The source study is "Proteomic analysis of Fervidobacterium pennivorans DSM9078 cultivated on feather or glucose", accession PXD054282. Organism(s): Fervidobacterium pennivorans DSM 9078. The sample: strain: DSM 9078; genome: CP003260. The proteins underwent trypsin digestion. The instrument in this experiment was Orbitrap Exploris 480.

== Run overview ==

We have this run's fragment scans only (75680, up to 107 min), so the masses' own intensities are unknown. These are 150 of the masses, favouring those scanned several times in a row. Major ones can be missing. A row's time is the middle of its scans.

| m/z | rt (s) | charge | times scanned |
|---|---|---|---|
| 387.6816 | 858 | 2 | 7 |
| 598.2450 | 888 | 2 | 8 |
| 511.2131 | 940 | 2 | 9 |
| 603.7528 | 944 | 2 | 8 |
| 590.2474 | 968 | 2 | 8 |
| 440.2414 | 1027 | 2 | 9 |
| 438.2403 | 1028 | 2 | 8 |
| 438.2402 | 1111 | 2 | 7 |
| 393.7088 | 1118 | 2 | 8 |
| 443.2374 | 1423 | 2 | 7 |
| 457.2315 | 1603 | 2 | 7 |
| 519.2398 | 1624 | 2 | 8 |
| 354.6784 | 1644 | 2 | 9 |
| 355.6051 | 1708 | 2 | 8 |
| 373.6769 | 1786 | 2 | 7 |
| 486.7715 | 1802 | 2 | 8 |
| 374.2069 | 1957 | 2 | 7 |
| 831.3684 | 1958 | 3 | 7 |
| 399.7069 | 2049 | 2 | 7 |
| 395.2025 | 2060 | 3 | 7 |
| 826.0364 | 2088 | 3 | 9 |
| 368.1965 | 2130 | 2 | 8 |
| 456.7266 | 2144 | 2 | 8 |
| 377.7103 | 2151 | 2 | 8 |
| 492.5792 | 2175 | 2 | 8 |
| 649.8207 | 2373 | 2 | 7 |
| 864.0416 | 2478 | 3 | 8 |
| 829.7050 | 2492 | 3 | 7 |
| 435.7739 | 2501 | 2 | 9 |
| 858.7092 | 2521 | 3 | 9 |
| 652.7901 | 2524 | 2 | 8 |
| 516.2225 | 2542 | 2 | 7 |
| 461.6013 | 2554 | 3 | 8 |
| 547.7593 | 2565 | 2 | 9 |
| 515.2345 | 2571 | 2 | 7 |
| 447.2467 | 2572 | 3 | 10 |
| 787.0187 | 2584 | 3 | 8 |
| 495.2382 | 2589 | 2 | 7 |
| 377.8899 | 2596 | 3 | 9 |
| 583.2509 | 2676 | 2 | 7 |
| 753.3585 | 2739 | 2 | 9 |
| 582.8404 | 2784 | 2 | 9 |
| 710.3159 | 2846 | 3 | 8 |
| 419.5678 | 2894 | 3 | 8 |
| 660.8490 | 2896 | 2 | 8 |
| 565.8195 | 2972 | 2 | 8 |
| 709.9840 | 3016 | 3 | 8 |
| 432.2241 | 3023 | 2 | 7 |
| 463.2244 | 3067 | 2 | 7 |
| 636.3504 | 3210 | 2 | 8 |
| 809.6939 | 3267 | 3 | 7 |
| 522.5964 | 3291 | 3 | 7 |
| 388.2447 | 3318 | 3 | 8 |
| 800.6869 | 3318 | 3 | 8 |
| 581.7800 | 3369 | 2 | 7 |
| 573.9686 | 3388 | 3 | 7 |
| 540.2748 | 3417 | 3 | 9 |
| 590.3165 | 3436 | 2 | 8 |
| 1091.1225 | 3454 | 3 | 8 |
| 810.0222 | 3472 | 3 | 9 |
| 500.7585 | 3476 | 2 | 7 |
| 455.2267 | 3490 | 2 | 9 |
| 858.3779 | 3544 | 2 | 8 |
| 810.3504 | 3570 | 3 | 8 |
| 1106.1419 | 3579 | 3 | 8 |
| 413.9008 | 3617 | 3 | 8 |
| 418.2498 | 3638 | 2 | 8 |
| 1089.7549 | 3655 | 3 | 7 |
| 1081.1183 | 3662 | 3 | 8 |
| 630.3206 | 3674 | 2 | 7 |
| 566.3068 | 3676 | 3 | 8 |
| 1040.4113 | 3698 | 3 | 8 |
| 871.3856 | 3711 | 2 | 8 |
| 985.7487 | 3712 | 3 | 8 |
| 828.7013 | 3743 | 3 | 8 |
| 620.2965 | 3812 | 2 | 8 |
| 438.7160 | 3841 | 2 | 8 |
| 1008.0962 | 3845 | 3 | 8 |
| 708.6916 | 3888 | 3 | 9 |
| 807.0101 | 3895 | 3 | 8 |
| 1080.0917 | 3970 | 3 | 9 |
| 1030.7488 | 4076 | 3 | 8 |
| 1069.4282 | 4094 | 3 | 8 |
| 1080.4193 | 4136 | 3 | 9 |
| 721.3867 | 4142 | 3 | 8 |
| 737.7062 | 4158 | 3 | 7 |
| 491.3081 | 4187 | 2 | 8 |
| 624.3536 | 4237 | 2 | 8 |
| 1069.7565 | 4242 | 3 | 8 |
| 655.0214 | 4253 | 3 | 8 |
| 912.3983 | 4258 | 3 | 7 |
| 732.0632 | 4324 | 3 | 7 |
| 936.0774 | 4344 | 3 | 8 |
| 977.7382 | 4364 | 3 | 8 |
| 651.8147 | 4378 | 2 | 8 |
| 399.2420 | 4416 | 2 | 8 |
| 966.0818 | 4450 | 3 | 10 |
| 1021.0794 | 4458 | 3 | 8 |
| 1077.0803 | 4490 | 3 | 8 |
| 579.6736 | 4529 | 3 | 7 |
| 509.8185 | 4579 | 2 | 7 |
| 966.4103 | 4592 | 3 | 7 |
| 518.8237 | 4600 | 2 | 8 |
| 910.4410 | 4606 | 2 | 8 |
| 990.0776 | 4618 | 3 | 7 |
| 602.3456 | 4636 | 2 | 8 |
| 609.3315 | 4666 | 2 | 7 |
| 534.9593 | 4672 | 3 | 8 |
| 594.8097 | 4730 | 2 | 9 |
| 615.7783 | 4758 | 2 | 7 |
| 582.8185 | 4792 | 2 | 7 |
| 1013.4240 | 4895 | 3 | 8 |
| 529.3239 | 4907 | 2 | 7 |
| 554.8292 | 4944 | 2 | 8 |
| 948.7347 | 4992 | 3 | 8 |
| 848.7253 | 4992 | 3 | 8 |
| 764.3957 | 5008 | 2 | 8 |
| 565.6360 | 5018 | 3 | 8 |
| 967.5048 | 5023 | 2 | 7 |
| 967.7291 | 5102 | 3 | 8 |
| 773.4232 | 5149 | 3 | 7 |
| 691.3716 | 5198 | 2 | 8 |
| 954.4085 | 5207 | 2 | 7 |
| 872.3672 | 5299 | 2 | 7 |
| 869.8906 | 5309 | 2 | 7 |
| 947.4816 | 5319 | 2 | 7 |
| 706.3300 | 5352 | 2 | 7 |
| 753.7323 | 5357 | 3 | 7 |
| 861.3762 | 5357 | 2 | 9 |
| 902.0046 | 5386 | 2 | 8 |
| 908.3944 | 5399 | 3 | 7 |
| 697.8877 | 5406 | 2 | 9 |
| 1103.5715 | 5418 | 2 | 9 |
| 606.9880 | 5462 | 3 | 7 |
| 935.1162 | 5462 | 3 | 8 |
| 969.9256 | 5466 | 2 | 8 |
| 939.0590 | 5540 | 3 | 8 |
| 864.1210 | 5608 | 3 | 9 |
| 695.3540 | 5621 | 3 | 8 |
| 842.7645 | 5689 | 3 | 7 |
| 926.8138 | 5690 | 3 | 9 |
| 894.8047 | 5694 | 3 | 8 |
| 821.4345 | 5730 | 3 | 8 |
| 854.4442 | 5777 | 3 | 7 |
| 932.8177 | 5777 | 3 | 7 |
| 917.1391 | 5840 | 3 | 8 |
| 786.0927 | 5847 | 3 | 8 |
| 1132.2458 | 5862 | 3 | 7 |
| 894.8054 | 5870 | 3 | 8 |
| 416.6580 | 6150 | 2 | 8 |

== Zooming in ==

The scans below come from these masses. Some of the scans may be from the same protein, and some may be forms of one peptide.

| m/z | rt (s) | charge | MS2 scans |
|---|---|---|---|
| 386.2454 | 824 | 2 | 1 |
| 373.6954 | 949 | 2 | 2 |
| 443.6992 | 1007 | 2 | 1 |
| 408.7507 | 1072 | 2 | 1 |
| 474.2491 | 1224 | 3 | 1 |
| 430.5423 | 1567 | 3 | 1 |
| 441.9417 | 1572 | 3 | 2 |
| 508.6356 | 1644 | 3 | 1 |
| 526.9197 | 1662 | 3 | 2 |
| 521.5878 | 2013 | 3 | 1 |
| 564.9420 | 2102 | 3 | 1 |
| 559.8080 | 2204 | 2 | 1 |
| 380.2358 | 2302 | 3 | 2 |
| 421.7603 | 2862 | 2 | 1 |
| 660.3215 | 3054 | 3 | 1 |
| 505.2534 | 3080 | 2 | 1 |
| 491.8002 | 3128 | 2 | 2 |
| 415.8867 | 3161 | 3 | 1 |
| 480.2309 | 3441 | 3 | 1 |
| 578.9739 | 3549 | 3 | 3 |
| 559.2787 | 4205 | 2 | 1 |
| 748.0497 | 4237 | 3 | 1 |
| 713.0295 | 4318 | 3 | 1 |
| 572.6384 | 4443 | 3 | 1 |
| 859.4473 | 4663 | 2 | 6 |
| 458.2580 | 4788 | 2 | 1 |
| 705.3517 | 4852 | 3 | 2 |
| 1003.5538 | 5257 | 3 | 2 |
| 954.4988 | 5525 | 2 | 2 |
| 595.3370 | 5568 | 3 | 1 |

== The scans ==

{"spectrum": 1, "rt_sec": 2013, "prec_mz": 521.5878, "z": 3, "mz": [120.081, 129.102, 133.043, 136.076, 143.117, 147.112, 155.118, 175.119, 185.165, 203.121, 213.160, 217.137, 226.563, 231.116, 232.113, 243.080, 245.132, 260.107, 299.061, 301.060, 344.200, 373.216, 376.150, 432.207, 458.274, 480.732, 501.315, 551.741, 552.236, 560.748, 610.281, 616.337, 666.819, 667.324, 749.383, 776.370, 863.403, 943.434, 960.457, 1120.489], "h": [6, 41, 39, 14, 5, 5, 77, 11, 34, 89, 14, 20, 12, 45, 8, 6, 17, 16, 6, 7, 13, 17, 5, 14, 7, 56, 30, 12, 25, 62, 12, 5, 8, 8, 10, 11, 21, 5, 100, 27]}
Labelled peaks:
- 175.12: y1
- 373.22: y3
- 501.32: y4
- 616.34: y5
- 776.37: y6
- 863.40: y7
- 432.21: y7++
- 960.46: y8
- 480.73: y8++
- 1120.49: y9
- 560.75: y9++
- 610.28: y10++
- 666.82: y11++
- 231.12: b2
- 344.20: b3
- 943.43: y8-NH3
- 551.74: y9-H2O++
- 552.24: y9-NH3++
- 203.12: a2
- 185.17: int(LV-CO)
- 213.16: int(LV)
- 217.14: int(ML-CO)
- 232.11: int(VC(cam)-CO)
- 245.13: int(ML)
- 260.11: int(VC(cam))
- 133.04: Imm-C(cam)
- 667.32: y11++ iso1
Proposed peptide: VMLVC(cam)PSC(cam)DKPTR (very high, 99%)
Source protein: Large ribosomal subunit protein uL24 (rplX, H9UD86)

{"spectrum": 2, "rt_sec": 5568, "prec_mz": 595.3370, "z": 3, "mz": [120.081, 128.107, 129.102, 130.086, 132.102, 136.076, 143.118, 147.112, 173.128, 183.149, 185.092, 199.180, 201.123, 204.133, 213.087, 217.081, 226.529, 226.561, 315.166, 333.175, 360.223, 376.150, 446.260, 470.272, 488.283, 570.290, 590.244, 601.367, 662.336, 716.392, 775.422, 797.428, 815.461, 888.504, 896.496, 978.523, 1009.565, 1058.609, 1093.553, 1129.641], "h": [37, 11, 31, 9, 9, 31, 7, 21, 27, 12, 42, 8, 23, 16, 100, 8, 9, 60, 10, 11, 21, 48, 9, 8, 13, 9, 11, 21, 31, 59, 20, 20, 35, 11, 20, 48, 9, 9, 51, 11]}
Labelled peaks:
- 147.11: y1
- 204.13: y2
- 333.18: y3
- 446.26: y4
- 662.34: y6
- 775.42: y7
- 888.50: y8
- 1058.61: y10
- 1129.64: y11
- 201.12: b2
- 797.43: b8
- 896.50: b9
- 129.10: y1-H2O
- 130.09: y1-NH3
- 315.17: y3-H2O
- 173.13: a2
- 120.08: Imm-F
Proposed peptide: VTFLGHAAVLISEIEGK (very high, 99%)
Source protein: UPF0173 metal-dependent hydrolase Ferpe_0911 (Ferpe_0911, H9UBX9)

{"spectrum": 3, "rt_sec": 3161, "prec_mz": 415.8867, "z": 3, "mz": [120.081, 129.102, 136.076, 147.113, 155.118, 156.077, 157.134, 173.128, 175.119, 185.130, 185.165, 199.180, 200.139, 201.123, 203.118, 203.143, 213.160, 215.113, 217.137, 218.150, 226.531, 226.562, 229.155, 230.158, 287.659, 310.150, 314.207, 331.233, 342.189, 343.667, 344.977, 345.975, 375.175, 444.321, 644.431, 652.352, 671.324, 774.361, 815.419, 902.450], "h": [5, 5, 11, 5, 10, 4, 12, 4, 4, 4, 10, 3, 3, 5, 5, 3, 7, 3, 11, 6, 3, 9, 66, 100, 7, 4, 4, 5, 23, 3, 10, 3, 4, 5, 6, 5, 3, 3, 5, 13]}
Labelled peaks:
- 147.11: y1
- 652.35: y4
- 815.42: y5
- 902.45: y6
- 129.10: y1-H2O
- 203.12: a2
- 136.08: Imm-Y
Proposed peptide: VMISYWYRK (high, 90%)
Source protein: Uncharacterized protein (Ferpe_1694, H9UE09)

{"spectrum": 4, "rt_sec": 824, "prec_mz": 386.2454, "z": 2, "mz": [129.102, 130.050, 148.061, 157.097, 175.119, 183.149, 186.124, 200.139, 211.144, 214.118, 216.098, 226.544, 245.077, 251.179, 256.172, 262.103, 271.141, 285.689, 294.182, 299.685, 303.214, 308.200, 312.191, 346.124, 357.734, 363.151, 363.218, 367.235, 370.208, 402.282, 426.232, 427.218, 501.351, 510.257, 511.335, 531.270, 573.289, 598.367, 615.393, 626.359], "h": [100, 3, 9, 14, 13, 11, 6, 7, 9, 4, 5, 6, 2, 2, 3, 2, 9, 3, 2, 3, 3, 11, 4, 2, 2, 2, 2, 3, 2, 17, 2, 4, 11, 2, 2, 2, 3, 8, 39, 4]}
Labelled peaks:
- 175.12: y1
- 303.21: y2
- 402.28: y3
- 501.35: y4
- 251.18: y4++
- 615.39: y5
- 308.20: y5++
- 357.73: y6++
- 157.10: b2
- 271.14: b3
- 370.21: b4
- 598.37: y5-NH3
- 299.69: y5-NH3++
- 129.10: a2
- 186.12: int(VN-CO)
- 214.12: int(VN)
Proposed peptide: GVNVVKR (very high, 99%)
Source protein: Large ribosomal subunit protein uL24 (rplX, H9UD86)

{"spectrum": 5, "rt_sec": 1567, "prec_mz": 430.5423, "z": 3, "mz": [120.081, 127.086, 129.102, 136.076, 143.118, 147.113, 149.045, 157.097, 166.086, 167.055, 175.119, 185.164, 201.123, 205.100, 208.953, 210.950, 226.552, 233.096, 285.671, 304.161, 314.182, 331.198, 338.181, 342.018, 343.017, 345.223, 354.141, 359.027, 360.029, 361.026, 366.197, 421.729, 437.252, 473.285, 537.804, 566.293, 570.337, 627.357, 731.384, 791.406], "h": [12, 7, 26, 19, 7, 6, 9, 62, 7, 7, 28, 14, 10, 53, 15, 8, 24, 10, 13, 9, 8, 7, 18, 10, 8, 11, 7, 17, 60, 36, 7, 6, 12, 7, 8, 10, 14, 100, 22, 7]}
Labelled peaks:
- 175.12: y1
- 338.18: y2
- 437.25: y3
- 566.29: y4
- 354.14: b3
- 136.08: Imm-Y
Proposed peptide: SEHLGAEEVYR (high, 85%)
Source protein: Fe2+/Zn2+ uptake regulation protein (Ferpe_0938, H9UC05)

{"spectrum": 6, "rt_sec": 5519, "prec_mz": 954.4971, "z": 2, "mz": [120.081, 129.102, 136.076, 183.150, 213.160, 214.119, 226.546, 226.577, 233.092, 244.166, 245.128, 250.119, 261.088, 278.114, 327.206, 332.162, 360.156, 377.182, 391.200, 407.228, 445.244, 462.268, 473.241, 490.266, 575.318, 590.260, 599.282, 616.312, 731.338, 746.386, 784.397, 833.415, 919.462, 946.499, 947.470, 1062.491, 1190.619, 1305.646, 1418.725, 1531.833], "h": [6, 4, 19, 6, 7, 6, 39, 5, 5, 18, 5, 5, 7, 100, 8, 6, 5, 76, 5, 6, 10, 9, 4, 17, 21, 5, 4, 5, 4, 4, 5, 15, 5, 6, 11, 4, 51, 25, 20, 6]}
Labelled peaks:
- 244.17: y2
- 407.23: y3
- 575.32: y5
- 746.39: y7
- 833.42: y8
- 946.50: y9
- 1190.62: y11
- 1305.65: y12
- 1418.73: y13
- 278.11: b2
- 377.18: b3
- 490.27: b4
- 129.10: y1-H2O
- 261.09: b2-NH3
- 360.16: b3-NH3
- 473.24: b4-NH3
- 250.12: a2
- 462.27: a4
- 213.16: int(VI)
- 214.12: int(NV)
- 245.13: int(PF)
- 327.21: int(NVI)
- 332.16: int(PAY)
- 445.24: int(PFIS)
- 616.31: int(PFISGN)
- 120.08: Imm-F
- 136.08: Imm-Y
Proposed peptide: YNVIIDPFISGNPAYPK (very high, 99%)
Source protein: UPF0173 metal-dependent hydrolase Ferpe_0911 (Ferpe_0911, H9UBX9)

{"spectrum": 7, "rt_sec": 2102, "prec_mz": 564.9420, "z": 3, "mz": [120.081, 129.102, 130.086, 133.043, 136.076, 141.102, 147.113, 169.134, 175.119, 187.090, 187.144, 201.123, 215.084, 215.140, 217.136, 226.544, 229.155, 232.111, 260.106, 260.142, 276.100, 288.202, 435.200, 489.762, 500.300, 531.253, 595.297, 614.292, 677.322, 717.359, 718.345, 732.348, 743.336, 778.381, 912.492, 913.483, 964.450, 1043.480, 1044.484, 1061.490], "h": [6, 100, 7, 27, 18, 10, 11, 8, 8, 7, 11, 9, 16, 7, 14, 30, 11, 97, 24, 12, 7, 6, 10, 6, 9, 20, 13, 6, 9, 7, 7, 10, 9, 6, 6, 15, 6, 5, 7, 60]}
Labelled peaks:
- 147.11: y1
- 435.20: y3
- 677.32: y5
- 778.38: y6
- 964.45: y8
- 1061.49: y9
- 531.25: y9++
- 595.30: y10++
- 717.36: y12++
- 260.11: b2
- 129.10: y1-H2O
- 130.09: y1-NH3
- 1043.48: y9-H2O
- 1044.48: y9-NH3
- 133.04: a1
- 232.11: a2
- 187.14: int(TI-CO)
- 215.14: int(TI)
- 260.14: int(MK)
Proposed peptide: C(cam)VIMKPGETIEC(cam)QK (very high, 99%)
Source protein: UPF0173 metal-dependent hydrolase Ferpe_0911 (Ferpe_0911, H9UBX9)

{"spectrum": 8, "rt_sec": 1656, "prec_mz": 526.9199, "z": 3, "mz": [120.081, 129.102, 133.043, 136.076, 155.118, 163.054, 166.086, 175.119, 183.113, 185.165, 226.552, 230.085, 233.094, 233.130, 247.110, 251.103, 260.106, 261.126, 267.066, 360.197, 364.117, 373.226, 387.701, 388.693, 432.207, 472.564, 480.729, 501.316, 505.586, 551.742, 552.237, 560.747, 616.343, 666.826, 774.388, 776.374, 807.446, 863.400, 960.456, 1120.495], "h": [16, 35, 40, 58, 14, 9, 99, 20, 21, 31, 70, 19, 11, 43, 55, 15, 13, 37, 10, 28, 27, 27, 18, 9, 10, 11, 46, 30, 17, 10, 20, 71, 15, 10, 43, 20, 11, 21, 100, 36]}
Compared with scan 1, this peptide measures about 16.00 Da heavier. Shared peaks include scan 1's y6, y7, y7++, y8, y8++, y9, y9++ and y11++. Shifted by that mass: that scan's b2 to 247.11, b3 to 360.20.
Labelled peaks:
- 175.12: y1
- 373.23: y3
- 501.32: y4
- 616.34: y5
- 776.37: y6
- 388.69: y6++
- 863.40: y7
- 432.21: y7++
- 960.46: y8
- 480.73: y8++
- 1120.50: y9
- 560.75: y9++
- 666.83: y11++
- 247.11: b2
- 360.20: b3
- 551.74: y9-H2O++
- 552.24: y9-NH3++
- 183.11: b2-CH4SO
- 505.59: p-CH4SO+++
- 260.11: int(VC(cam))
- 261.13: int(M(ox)L)
- 133.04: Imm-C(cam)
Proposed peptide: VM(ox)LVC(cam)PSC(cam)DKPTR (very high, 99%)
Source protein: Large ribosomal subunit protein uL24 (rplX, H9UD86)

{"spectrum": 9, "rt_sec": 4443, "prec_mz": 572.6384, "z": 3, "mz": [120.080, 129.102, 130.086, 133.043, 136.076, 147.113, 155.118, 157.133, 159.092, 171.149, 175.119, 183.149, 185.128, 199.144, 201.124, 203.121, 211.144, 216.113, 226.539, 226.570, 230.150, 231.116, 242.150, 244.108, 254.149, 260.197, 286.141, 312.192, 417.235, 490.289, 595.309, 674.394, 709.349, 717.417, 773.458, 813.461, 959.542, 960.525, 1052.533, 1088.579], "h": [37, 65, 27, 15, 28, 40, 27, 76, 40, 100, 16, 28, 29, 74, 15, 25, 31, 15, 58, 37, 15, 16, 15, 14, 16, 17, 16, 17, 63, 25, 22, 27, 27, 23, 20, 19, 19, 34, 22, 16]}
Labelled peaks:
- 147.11: y1
- 260.20: y2
- 674.39: y5
- 1052.53: y8
- 595.31: y9++
- 709.35: y11++
- 199.14: b2
- 129.10: y1-H2O
- 130.09: y1-NH3
- 171.15: a2
- 136.08: Imm-Y
- 159.09: Imm-W
Proposed peptide: VVVPMHYNTWDIIK as its M+1 isotope (very high, 99%)
Source protein: UPF0173 metal-dependent hydrolase Ferpe_0911 (Ferpe_0911, H9UBX9)

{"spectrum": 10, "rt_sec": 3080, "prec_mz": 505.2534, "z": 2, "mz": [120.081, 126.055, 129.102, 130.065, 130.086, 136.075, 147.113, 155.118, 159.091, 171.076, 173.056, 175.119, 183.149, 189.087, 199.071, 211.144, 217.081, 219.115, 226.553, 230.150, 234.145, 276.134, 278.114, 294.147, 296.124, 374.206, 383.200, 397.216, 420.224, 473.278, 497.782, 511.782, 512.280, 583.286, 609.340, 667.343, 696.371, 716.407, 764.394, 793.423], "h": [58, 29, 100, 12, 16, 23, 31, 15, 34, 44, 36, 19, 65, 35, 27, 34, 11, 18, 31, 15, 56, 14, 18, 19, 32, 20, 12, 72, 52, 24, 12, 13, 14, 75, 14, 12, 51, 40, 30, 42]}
Labelled peaks:
- 147.11: y1
- 234.15: y2
- 420.22: y3
- 583.29: y4
- 696.37: y5
- 793.42: y6
- 397.22: y6++
- 217.08: b2
- 129.10: y1-H2O
- 130.09: y1-NH3
- 199.07: b2-H2O
- 296.12: b3-H2O
- 189.09: a2
- 183.15: int(PL-CO)
- 211.14: int(PL)
- 374.21: int(PLY)
- 136.08: Imm-Y
- 159.09: Imm-W
Proposed peptide: ESPLYWSK (very high, 99%)
Source protein: Large ribosomal subunit protein uL24 (rplX, H9UD86)

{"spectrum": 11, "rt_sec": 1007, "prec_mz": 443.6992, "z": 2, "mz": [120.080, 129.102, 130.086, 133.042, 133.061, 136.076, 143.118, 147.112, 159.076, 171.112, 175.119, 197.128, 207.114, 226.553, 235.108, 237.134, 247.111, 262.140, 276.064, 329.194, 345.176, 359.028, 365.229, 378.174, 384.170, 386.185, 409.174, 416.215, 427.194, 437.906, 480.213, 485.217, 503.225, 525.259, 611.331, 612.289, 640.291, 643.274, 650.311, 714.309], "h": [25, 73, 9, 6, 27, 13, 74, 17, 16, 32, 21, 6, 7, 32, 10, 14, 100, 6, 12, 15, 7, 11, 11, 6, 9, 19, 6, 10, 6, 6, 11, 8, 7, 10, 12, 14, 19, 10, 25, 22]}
Labelled peaks:
- 247.11: y2
- 384.17: y3
- 611.33: y5
- 386.19: y6++
- 276.06: b2
- 503.23: b4
- 640.29: b5
- 485.22: b4-H2O
- 612.29: a5
- 365.23: int(KVH)
- 525.26: int(C(cam)KVH)
- 133.04: Imm-C(cam)
Proposed peptide: DC(cam)KVHPM (high, 90%)
Source protein: UPF0173 metal-dependent hydrolase Ferpe_0911 (Ferpe_0911, H9UBX9)

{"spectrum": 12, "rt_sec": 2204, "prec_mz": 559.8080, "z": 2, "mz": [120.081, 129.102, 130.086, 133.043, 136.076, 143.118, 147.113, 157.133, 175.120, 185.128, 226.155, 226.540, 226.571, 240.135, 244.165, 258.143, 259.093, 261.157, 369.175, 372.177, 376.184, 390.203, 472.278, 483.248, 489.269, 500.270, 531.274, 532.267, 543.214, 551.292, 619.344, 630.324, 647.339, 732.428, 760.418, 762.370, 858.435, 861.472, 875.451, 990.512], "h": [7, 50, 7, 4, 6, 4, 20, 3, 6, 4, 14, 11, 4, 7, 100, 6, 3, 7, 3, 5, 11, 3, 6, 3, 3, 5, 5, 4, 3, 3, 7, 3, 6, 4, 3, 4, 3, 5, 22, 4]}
Labelled peaks:
- 147.11: y1
- 244.17: y2
- 472.28: y4
- 619.34: y5
- 732.43: y6
- 861.47: y7
- 990.51: y8
- 258.14: b2
- 500.27: b4
- 647.34: b5
- 760.42: b6
- 875.45: b7
- 129.10: y1-H2O
- 130.09: y1-NH3
- 226.16: y2-H2O
- 240.14: b2-H2O
- 369.18: b3-H2O
- 483.25: b4-NH3
- 551.29: p-NH3++
- 259.09: int(EE)
- 372.18: int(EEI)
- 376.18: int(FID)
- 390.20: int(EIF)
- 489.27: int(IFID)
- 120.08: Imm-F
Proposed peptide: KEEIFIDPK (very high, 99%)
Source protein: CAAX amino terminal protease family (Ferpe_1729, H9UE40)

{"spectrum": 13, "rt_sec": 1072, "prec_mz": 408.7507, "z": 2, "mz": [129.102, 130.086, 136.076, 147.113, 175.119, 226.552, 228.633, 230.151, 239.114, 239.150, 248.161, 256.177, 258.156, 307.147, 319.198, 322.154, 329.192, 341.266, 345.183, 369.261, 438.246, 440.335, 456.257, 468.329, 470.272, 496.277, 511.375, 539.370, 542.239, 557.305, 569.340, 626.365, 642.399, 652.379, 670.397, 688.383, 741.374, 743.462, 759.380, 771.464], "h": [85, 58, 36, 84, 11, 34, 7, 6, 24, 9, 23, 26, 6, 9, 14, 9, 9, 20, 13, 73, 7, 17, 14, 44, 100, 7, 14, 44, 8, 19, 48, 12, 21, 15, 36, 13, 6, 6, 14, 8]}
Labelled peaks:
- 147.11: y1
- 248.16: y2
- 456.26: b4
- 228.63: b4++
- 569.34: b5
- 670.40: b6
- 129.10: y1-H2O
- 130.09: y1-NH3
- 230.15: y2-H2O
- 438.25: b4-H2O
- 652.38: b6-H2O
- 642.40: a6
Proposed peptide: DARLLTK (very low, 30%)
Probable co-eluting peptide: RVIVAMTHTAK (3+, m/z 409.57): b2 256.18, y3 319.20, b3 369.26, b4 468.33, b5 539.37, y5 557.31, y7 759.38

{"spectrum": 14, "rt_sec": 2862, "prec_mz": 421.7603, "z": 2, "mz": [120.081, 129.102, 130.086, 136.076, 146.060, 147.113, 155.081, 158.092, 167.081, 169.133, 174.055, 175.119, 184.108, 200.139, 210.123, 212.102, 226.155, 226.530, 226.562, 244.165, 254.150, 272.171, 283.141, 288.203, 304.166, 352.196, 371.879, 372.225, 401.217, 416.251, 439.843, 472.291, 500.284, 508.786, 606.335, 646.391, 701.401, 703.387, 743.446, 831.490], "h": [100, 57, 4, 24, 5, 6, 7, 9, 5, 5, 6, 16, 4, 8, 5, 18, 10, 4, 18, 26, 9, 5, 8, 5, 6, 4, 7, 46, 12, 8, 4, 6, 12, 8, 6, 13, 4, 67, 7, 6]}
Labelled peaks:
- 147.11: y1
- 244.17: y2
- 646.39: y6
- 743.45: y7
- 372.23: y7++
- 254.15: b3
- 500.28: b5
- 129.10: y1-H2O
- 130.09: y1-NH3
- 472.29: y4-H2O
- 169.13: a2
- 226.16: a3
- 155.08: int(PG)
- 304.17: int(GVF)
- 401.22: int(PGVF)
- 120.08: Imm-F
Proposed peptide: VPGVFVPK (very high, 99%)
Source protein: Methylenetetrahydrofolate reductase (Ferpe_1824, H9UED2)

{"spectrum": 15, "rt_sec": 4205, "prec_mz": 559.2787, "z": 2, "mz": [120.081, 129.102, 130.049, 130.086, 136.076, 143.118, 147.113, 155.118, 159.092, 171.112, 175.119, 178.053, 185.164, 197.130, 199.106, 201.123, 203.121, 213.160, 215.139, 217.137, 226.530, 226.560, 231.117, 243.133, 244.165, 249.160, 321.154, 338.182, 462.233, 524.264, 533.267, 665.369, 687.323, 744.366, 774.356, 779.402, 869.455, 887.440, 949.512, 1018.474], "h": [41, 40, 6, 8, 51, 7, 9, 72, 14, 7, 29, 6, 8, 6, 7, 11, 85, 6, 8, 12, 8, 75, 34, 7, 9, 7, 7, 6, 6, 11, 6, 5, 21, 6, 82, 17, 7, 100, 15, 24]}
Compared with scan 3, the neutral mass is about 128.10 Da lighter. Moved by the same mass: that scan's y4 to 524.26 (y3 here), y5 to 687.32 (y4 here), y6 to 774.36 (y5 here).
Labelled peaks:
- 175.12: y1
- 338.18: y2
- 524.26: y3
- 687.32: y4
- 774.36: y5
- 887.44: y6
- 1018.47: y7
- 231.12: b2
- 321.15: y2-NH3
- 203.12: a2
- 201.12: int(IS)
- 136.08: Imm-Y
- 159.09: Imm-W
Proposed peptide: VMISYWYR (very high, 99%)
Source protein: Uncharacterized protein (Ferpe_1694, H9UE09)

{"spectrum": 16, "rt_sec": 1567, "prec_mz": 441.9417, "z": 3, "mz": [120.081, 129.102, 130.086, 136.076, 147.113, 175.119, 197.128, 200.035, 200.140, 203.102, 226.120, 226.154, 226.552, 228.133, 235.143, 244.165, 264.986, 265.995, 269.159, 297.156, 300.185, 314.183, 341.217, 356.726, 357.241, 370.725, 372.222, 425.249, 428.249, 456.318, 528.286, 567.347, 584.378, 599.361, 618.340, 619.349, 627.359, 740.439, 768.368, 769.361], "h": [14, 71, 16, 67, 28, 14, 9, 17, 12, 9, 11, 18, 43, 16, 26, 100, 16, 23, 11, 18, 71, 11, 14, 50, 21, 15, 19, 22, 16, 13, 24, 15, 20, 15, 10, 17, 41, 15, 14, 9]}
Labelled peaks:
- 147.11: y1
- 244.17: y2
- 456.32: y4
- 584.38: y5
- 528.29: b5
- 627.36: b6
- 314.18: b6++
- 740.44: b7
- 370.73: b7++
- 129.10: y1-H2O
- 130.09: y1-NH3
- 226.15: y2-H2O
- 567.35: y5-NH3
- 599.36: a6
- 341.22: int(VIQ)
Proposed peptide: GKRGEVIQVLPK (very high, 99%)
Source protein: Large ribosomal subunit protein uL24 (rplX, H9UD86)

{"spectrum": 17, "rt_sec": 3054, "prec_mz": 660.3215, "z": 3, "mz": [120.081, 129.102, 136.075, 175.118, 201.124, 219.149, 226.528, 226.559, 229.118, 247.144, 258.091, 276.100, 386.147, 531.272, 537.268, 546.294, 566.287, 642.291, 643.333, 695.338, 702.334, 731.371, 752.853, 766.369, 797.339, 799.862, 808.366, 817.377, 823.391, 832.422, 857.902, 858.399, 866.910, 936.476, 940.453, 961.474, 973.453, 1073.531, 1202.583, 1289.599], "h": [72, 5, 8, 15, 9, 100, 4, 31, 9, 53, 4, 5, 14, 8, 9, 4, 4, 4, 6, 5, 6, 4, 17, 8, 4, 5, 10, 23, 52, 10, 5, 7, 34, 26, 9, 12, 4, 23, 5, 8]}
Labelled peaks:
- 175.12: y1
- 566.29: y4
- 695.34: y5
- 766.37: y6
- 823.39: y7
- 936.48: y8
- 1073.53: y9
- 537.27: y9++
- 1202.58: y10
- 1289.60: y11
- 702.33: y12++
- 752.85: y13++
- 817.38: y14++
- 866.91: y15++
- 940.45: y16++
- 247.14: b2
- 808.37: y14-H2O++
- 857.90: y15-H2O++
- 858.40: y15-NH3++
- 219.15: a2
- 201.12: int(VE-CO)
- 229.12: int(VE)
- 120.08: Imm-F
- 136.08: Imm-Y
Proposed peptide: VFVETNSEHLGAEEVYR (very high, 99%)
Source protein: Fe2+/Zn2+ uptake regulation protein (Ferpe_0938, H9UC05)

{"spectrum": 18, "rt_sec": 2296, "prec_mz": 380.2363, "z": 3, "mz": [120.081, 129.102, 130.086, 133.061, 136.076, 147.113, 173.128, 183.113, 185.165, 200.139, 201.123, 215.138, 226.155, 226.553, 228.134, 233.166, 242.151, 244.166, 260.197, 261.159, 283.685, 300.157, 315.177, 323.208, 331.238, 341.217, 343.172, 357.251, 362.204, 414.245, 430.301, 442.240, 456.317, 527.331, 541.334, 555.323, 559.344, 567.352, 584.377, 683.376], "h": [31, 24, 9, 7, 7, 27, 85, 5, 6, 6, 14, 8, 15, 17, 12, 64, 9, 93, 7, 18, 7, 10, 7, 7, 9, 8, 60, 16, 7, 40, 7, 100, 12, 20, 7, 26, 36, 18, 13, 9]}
Relative to scan 16, this peptide measures about 185.12 Da lighter. Recurring here: that scan's y1, y2, y4 and y5. Shifted by that mass: scan 16's b5 to 343.17 (b3 here), b6 to 442.24 (b4 here), b7 to 555.32 (b5 here).
Labelled peaks:
- 147.11: y1
- 244.17: y2
- 357.25: y3
- 456.32: y4
- 584.38: y5
- 343.17: b3
- 442.24: b4
- 555.32: b5
- 683.38: b6
- 129.10: y1-H2O
- 130.09: y1-NH3
- 226.16: y2-H2O
- 567.35: y5-NH3
- 315.18: a3
- 414.25: a4
- 527.33: a5
- 200.14: int(QV-CO)
- 228.13: int(QV)
- 242.15: int(IQ)
- 341.22: int(VIQ)
Proposed peptide: RGEVIQVLPK (very high, 99%)
Source protein: Large ribosomal subunit protein uL24 (rplX, H9UD86)

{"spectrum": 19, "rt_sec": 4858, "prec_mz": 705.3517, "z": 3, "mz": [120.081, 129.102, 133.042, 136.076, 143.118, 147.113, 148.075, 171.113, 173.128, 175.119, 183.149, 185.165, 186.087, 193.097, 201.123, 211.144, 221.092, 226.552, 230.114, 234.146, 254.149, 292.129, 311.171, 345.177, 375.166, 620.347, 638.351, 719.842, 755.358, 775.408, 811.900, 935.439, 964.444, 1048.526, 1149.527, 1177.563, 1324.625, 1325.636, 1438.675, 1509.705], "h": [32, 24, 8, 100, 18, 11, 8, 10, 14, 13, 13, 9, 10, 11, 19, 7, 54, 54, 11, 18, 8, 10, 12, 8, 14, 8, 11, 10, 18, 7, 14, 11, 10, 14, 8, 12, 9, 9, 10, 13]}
Labelled peaks:
- 147.11: y1
- 234.15: y2
- 638.35: y5
- 775.41: y6
- 935.44: y7
- 1048.53: y8
- 1177.56: y9
- 1324.63: y10
- 1438.68: y11
- 719.84: y11++
- 1509.71: y12
- 755.36: y12++
- 811.90: y13++
- 221.09: b2
- 292.13: b3
- 129.10: y1-H2O
- 345.18: y3-NH3
- 375.17: b4-H2O
- 193.10: a2
- 173.13: int(TV-CO)
- 186.09: int(AN)
- 201.12: int(TV)
- 230.11: int(GAT)
- 120.08: Imm-F
- 133.04: Imm-C(cam)
- 136.08: Imm-Y
- 1325.64: y10 iso1
Proposed peptide: YGATVIANFELC(cam)HYLQSK (very high, 99%)
Source protein: UPF0173 metal-dependent hydrolase Ferpe_0911 (Ferpe_0911, H9UBX9)

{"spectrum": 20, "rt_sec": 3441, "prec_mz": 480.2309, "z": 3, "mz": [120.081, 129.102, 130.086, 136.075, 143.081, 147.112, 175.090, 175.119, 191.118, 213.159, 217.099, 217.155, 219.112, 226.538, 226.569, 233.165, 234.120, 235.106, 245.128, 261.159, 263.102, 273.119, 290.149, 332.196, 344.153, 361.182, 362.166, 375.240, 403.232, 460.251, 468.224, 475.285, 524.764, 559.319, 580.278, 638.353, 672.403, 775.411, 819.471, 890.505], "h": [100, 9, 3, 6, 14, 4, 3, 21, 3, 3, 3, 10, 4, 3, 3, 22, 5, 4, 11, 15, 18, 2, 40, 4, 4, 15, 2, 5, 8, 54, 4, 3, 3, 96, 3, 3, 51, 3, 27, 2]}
Compared with scan 19, this peptide measures about 675.36 Da lighter. The peaks in common include scan 19's y1, y5 and y6.
Labelled peaks:
- 147.11: y1
- 475.29: y4
- 638.35: y5
- 775.41: y6
- 468.22: y7++
- 524.76: y8++
- 129.10: y1-H2O
- 130.09: y1-NH3
- 580.28: y9-H2O++
- 234.12: a2
- 120.08: Imm-F
- 136.08: Imm-Y
Proposed peptide: NFELC(cam)HYLQSK (high, 95%)
Source protein: UPF0173 metal-dependent hydrolase Ferpe_0911 (Ferpe_0911, H9UBX9)

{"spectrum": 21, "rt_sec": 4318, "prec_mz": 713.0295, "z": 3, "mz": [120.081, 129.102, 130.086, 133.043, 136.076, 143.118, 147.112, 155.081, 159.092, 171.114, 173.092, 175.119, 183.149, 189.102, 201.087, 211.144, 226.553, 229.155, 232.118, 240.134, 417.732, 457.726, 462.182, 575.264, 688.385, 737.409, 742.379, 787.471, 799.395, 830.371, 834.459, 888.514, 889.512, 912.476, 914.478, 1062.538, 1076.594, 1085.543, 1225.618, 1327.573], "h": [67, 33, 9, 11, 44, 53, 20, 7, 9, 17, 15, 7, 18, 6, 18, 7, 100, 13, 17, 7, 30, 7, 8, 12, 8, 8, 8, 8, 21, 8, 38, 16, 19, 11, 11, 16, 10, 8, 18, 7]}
Labelled peaks:
- 147.11: y1
- 737.41: y6
- 834.46: y7
- 417.73: y7++
- 1062.54: y10
- 1225.62: y11
- 171.11: b2
- 799.40: b8
- 912.48: b9
- 129.10: y1-H2O
- 130.09: y1-NH3
- 143.12: a2
- 462.18: int(PC(cam)GF)
- 575.26: int(PC(cam)GFL)
- 120.08: Imm-F
- 133.04: Imm-C(cam)
- 136.08: Imm-Y
Proposed peptide: GINDGDKVIYGGNPC(cam)GFLIK (high, 90%)
Source protein: UPF0173 metal-dependent hydrolase Ferpe_0911 (Ferpe_0911, H9UBX9)

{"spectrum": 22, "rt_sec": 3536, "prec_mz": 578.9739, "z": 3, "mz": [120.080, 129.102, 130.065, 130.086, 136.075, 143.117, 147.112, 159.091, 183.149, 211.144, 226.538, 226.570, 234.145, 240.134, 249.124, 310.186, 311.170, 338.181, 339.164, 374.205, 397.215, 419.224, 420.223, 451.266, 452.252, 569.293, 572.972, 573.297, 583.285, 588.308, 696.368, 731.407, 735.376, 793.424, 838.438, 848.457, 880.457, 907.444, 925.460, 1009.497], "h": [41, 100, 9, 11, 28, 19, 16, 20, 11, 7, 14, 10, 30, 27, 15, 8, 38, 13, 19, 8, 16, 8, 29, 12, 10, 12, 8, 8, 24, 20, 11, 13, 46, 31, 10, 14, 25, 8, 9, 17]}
Against scan 10, the neutral mass is about 725.41 Da heavier. Recurring here: scan 10's y1, y2, y3, y4, y5, y6 and y6++.
Labelled peaks:
- 147.11: y1
- 234.15: y2
- 420.22: y3
- 583.29: y4
- 696.37: y5
- 793.42: y6
- 397.22: y6++
- 880.46: y7
- 1009.50: y8
- 569.29: y9++
- 129.10: y1-H2O
- 130.09: y1-NH3
- 338.18: b4-H2O
- 339.16: b4-NH3
- 451.27: b5-H2O
- 452.25: b5-NH3
- 419.22: b8-H2O++
- 925.46: b9-NH3
- 572.97: p-H2O+++
- 573.30: p-NH3+++
- 183.15: int(PL-CO)
- 211.14: int(PL)
- 374.21: int(PLY)
- 136.08: Imm-Y
- 159.09: Imm-W
Proposed peptide: QGGIIEKESPLYWSK (very high, 99%)
Source protein: Large ribosomal subunit protein uL24 (rplX, H9UD86)

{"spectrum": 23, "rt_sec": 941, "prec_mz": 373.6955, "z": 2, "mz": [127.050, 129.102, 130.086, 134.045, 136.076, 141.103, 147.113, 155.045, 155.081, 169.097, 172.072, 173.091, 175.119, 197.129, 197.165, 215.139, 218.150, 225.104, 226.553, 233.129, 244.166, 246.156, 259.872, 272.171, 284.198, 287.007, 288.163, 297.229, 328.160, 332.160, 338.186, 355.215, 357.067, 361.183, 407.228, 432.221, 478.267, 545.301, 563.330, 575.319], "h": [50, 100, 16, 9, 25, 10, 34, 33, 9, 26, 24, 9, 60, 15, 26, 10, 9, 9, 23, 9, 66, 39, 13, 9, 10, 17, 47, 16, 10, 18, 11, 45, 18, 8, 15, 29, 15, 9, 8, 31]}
Against scan 6, the neutral mass is about 1161.60 Da lighter. The peaks in common include that scan's y2, y3 and y5.
Labelled peaks:
- 147.11: y1
- 244.17: y2
- 407.23: y3
- 478.27: y4
- 575.32: y5
- 288.16: y5++
- 172.07: b2
- 129.10: y1-H2O
- 130.09: y1-NH3
- 155.05: b2-NH3
- 332.16: int(PAY)
- 136.08: Imm-Y
Proposed peptide: GNPAYPK (very high, 99%)
Source protein: UPF0173 metal-dependent hydrolase Ferpe_0911 (Ferpe_0911, H9UBX9)

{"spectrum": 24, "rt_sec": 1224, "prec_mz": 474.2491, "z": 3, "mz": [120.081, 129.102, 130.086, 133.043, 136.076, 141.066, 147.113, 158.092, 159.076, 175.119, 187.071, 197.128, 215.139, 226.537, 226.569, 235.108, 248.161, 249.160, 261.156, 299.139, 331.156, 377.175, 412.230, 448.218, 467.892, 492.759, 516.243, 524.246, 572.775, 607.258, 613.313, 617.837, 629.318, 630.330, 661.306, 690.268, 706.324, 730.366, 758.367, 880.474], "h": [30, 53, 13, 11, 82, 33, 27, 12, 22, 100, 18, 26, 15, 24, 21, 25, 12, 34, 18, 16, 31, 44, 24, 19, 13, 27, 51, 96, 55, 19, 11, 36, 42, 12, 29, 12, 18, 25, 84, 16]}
Labelled peaks:
- 147.11: y1
- 880.47: y7
- 617.84: y10++
- 412.23: y10+++
- 187.07: b2
- 129.10: y1-H2O
- 130.09: y1-NH3
- 159.08: a2
- 120.08: Imm-F
Proposed peptide: ADPEKFKTEVEK (high, 90%)
Source protein: UPF0173 metal-dependent hydrolase Ferpe_0911 (Ferpe_0911, H9UBX9)
Probable co-eluting peptide: TREEIEHFSDR (3+, m/z 473.56): y1 175.12, y3 377.18, b4 516.24, y4 524.25, y5 661.31, b6 758.37

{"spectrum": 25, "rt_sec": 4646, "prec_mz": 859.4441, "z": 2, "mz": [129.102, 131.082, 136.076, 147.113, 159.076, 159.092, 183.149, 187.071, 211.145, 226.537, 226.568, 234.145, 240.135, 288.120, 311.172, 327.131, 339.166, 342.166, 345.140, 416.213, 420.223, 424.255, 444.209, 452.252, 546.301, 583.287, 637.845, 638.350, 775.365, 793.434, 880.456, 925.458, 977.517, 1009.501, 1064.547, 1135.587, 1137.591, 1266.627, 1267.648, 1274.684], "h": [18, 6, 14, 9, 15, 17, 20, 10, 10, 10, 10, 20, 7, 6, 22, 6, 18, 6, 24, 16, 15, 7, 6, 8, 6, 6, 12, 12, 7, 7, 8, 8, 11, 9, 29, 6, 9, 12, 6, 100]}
Against scan 22, this peptide measures about 17.03 Da lighter. Recurring here: that scan's y1, y2, y3, y4, y6, y7 and y8.
Labelled peaks:
- 147.11: y1
- 234.15: y2
- 420.22: y3
- 583.29: y4
- 793.43: y6
- 880.46: y7
- 1009.50: y8
- 1137.59: y9
- 1266.63: y10
- 339.17: b4
- 452.25: b5
- 925.46: b9
- 1135.59: b11
- 129.10: y1-H2O
- 311.17: a4
- 424.26: a5
- 136.08: Imm-Y
- 159.09: Imm-W
Proposed peptide: (pyro)-QGGIIEKESPLYWSK (very high, 99%)
Source protein: Large ribosomal subunit protein uL24 (rplX, H9UD86)

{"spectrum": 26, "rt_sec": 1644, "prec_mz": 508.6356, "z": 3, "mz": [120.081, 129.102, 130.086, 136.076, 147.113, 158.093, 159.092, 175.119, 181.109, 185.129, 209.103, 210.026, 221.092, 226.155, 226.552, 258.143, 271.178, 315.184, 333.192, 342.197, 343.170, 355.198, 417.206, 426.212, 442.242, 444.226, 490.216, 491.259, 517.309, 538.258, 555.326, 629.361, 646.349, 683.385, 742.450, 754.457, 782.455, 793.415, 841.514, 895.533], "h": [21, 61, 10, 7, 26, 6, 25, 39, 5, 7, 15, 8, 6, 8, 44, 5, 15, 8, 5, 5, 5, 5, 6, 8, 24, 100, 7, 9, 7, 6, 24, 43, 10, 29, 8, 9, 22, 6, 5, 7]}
Relative to scan 18, the neutral mass is about 385.20 Da heavier. Recurring here: that scan's b3, b4, b5, b6 and y1. Shifted by that mass: scan 18's y2 to 629.36 (y5 here), y3 to 742.45 (y6 here), y4 to 841.51 (y7 here).
Labelled peaks:
- 147.11: y1
- 629.36: y5
- 315.18: y5++
- 742.45: y6
- 841.51: y7
- 343.17: b3
- 442.24: b4
- 555.33: b5
- 683.39: b6
- 342.20: b6++
- 782.46: b7
- 895.53: b8
- 129.10: y1-H2O
- 130.09: y1-NH3
- 258.14: y2-NH3
- 333.19: b6-H2O++
- 754.46: a7
- 355.20: int(PKE)
Proposed peptide: RGEVIQVLPKEQK (very high, 99%)
Source protein: Large ribosomal subunit protein uL24 (rplX, H9UD86)

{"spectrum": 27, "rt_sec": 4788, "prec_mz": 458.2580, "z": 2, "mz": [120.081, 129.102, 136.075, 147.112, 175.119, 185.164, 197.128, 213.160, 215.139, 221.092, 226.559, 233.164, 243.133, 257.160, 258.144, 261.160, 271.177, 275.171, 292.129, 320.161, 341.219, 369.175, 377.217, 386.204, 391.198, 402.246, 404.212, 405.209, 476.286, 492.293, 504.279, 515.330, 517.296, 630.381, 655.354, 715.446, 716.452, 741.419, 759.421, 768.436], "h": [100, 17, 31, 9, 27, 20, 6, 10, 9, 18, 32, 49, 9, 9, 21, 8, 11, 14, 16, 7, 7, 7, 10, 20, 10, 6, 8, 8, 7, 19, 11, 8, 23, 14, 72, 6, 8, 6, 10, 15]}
Labelled peaks:
- 175.12: y1
- 492.29: y4
- 655.35: y5
- 768.44: y6
- 261.16: b2
- 271.18: y2-NH3
- 233.16: a2
- 221.09: int(YG)
- 120.08: Imm-F
- 136.08: Imm-Y
Proposed peptide: FLYGFLR (moderate, 70%)
Source protein: CAAX amino terminal protease family (Ferpe_1729, H9UE40), if the peptide is right

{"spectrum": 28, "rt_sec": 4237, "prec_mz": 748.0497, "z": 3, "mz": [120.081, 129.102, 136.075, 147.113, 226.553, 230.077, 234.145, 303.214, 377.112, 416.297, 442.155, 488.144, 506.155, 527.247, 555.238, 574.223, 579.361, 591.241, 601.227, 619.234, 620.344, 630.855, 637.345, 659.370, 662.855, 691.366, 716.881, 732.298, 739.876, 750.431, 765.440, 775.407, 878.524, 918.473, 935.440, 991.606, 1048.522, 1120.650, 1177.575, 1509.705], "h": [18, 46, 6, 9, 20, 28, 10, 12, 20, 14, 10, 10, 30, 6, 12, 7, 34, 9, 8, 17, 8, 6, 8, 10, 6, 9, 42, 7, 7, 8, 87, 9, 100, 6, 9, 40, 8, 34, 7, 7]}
Compared with scan 19, the neutral mass is about 128.09 Da heavier. Shared peaks include that scan's y1, y2, y6, y7, y8, y9 and y12.
Labelled peaks:
- 147.11: y1
- 234.15: y2
- 775.41: y6
- 935.44: y7
- 1048.52: y8
- 1177.58: y9
- 1509.71: y12
- 620.34: b6
- 129.10: y1-H2O
- 120.08: Imm-F
- 136.08: Imm-Y
Proposed peptide: KYGATVIANFELC(cam)HYLQSK (high, 90%)
Source protein: UPF0173 metal-dependent hydrolase Ferpe_0911 (Ferpe_0911, H9UBX9)

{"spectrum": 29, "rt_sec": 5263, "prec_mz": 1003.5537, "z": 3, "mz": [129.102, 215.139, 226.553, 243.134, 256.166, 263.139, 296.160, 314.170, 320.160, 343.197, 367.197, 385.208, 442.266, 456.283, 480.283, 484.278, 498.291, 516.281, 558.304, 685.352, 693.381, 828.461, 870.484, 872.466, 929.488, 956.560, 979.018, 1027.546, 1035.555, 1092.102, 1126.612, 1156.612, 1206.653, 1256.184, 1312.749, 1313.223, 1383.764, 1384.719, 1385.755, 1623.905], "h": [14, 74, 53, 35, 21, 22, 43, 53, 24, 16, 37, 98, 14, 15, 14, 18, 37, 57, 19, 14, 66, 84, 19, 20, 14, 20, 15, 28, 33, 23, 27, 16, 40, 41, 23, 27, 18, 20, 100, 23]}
Labelled peaks: nothing assigned
Proposed peptide: unknown

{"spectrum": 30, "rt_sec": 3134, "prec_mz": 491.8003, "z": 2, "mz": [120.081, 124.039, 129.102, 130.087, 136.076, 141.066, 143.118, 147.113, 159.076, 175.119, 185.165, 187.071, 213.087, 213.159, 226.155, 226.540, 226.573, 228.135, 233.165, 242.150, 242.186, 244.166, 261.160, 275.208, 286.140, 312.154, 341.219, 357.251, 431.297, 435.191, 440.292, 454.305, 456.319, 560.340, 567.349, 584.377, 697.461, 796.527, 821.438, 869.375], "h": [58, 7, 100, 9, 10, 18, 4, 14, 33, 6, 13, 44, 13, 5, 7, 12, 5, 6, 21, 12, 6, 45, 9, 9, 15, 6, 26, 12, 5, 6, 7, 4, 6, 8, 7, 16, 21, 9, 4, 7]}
Compared with scan 18, this peptide measures about 156.10 Da lighter. Recurring here: scan 18's y1, y2, y3, y4 and y5. Shifted by that mass: that scan's b3 to 187.07 (b2 here), b4 to 286.14 (b3 here).
Labelled peaks:
- 147.11: y1
- 244.17: y2
- 357.25: y3
- 456.32: y4
- 584.38: y5
- 697.46: y6
- 796.53: y7
- 187.07: b2
- 286.14: b3
- 129.10: y1-H2O
- 130.09: y1-NH3
- 226.16: y2-H2O
- 567.35: y5-NH3
- 159.08: a2
- 341.22: int(VIQ)
- 454.31: int(IQVL)
Proposed peptide: GEVIQVLPK (very high, 99%)
Source protein: Large ribosomal subunit protein uL24 (rplX, H9UD86)

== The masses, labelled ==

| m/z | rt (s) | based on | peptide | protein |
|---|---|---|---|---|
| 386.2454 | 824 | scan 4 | GVNVVKR | rplX |
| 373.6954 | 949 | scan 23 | GNPAYPK | UPF0173 metal-dependent hydrolase Ferpe_0911 (H9UBX9) |
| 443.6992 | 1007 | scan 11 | DC(cam)KVHPM | UPF0173 metal-dependent hydrolase Ferpe_0911 (H9UBX9) |
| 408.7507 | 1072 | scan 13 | DARLLTK (only a guess) | - |
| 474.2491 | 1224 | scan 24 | ADPEKFKTEVEK | UPF0173 metal-dependent hydrolase Ferpe_0911 (H9UBX9) |
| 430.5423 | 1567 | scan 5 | SEHLGAEEVYR | Fe2+/Zn2+ uptake regulation protein (H9UC05) |
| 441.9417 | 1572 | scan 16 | GKRGEVIQVLPK | rplX |
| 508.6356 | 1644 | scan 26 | RGEVIQVLPKEQK | rplX |
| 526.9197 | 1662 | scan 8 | VM(ox)LVC(cam)PSC(cam)DKPTR | rplX |
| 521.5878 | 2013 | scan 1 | VMLVC(cam)PSC(cam)DKPTR | rplX |
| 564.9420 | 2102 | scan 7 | C(cam)VIMKPGETIEC(cam)QK | UPF0173 metal-dependent hydrolase Ferpe_0911 (H9UBX9) |
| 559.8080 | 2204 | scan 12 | KEEIFIDPK | CAAX amino terminal protease family (H9UE40) |
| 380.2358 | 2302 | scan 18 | RGEVIQVLPK | rplX |
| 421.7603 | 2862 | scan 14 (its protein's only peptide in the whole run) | VPGVFVPK | Methylenetetrahydrofolate reductase (H9UED2) (rests on one peptide) |
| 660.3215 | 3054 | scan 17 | VFVETNSEHLGAEEVYR | Fe2+/Zn2+ uptake regulation protein (H9UC05) |
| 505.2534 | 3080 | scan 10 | ESPLYWSK | rplX |
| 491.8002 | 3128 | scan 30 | GEVIQVLPK | rplX |
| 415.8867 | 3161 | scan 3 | VMISYWYRK | Uncharacterized protein (H9UE09) |
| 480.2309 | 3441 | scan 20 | NFELC(cam)HYLQSK | UPF0173 metal-dependent hydrolase Ferpe_0911 (H9UBX9) |
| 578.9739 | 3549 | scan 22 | QGGIIEKESPLYWSK | rplX |
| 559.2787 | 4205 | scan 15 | VMISYWYR | Uncharacterized protein (H9UE09) |
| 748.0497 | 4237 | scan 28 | KYGATVIANFELC(cam)HYLQSK | UPF0173 metal-dependent hydrolase Ferpe_0911 (H9UBX9) |
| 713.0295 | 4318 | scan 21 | GINDGDKVIYGGNPC(cam)GFLIK | UPF0173 metal-dependent hydrolase Ferpe_0911 (H9UBX9) |
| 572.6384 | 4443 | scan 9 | VVVPMHYNTWDIIK as its M+1 isotope | UPF0173 metal-dependent hydrolase Ferpe_0911 (H9UBX9) |
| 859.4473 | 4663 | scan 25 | (pyro)-QGGIIEKESPLYWSK | rplX |
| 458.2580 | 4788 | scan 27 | FLYGFLR (uncertain) | CAAX amino terminal protease family (H9UE40), if the peptide is right |
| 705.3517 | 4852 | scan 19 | YGATVIANFELC(cam)HYLQSK | UPF0173 metal-dependent hydrolase Ferpe_0911 (H9UBX9) |
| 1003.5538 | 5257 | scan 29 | no label | - |
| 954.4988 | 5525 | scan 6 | YNVIIDPFISGNPAYPK | UPF0173 metal-dependent hydrolase Ferpe_0911 (H9UBX9) |
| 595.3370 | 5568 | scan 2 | VTFLGHAAVLISEIEGK | UPF0173 metal-dependent hydrolase Ferpe_0911 (H9UBX9) |

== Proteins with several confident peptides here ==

- Scans 1, 4, 8, 10, 16, 18, 22, 25, 26 and 30: 8 peptides of Large ribosomal subunit protein uL24 (rplX, H9UD86). These scans cover residues 20-34, 39-45 and 55-82 of its 107 residues.
- Scans 2, 6, 7, 9, 11, 19, 20, 21, 23, 24 and 28: 11 peptides of UPF0173 metal-dependent hydrolase Ferpe_0911 (Ferpe_0911, H9UBX9). These scans cover residues 3-36, 65-90, 113-132, 185-210 and 215-228 of its 228 residues.
- Scans 3 and 15: 2 peptides of Uncharacterized protein (Ferpe_1694, H9UE09). These scans cover residues 148-156 of its 156 residues.
- Scans 5 and 17: 2 peptides of Fe2+/Zn2+ uptake regulation protein (Ferpe_0938, H9UC05). These scans cover residues 27-43 of its 146 residues.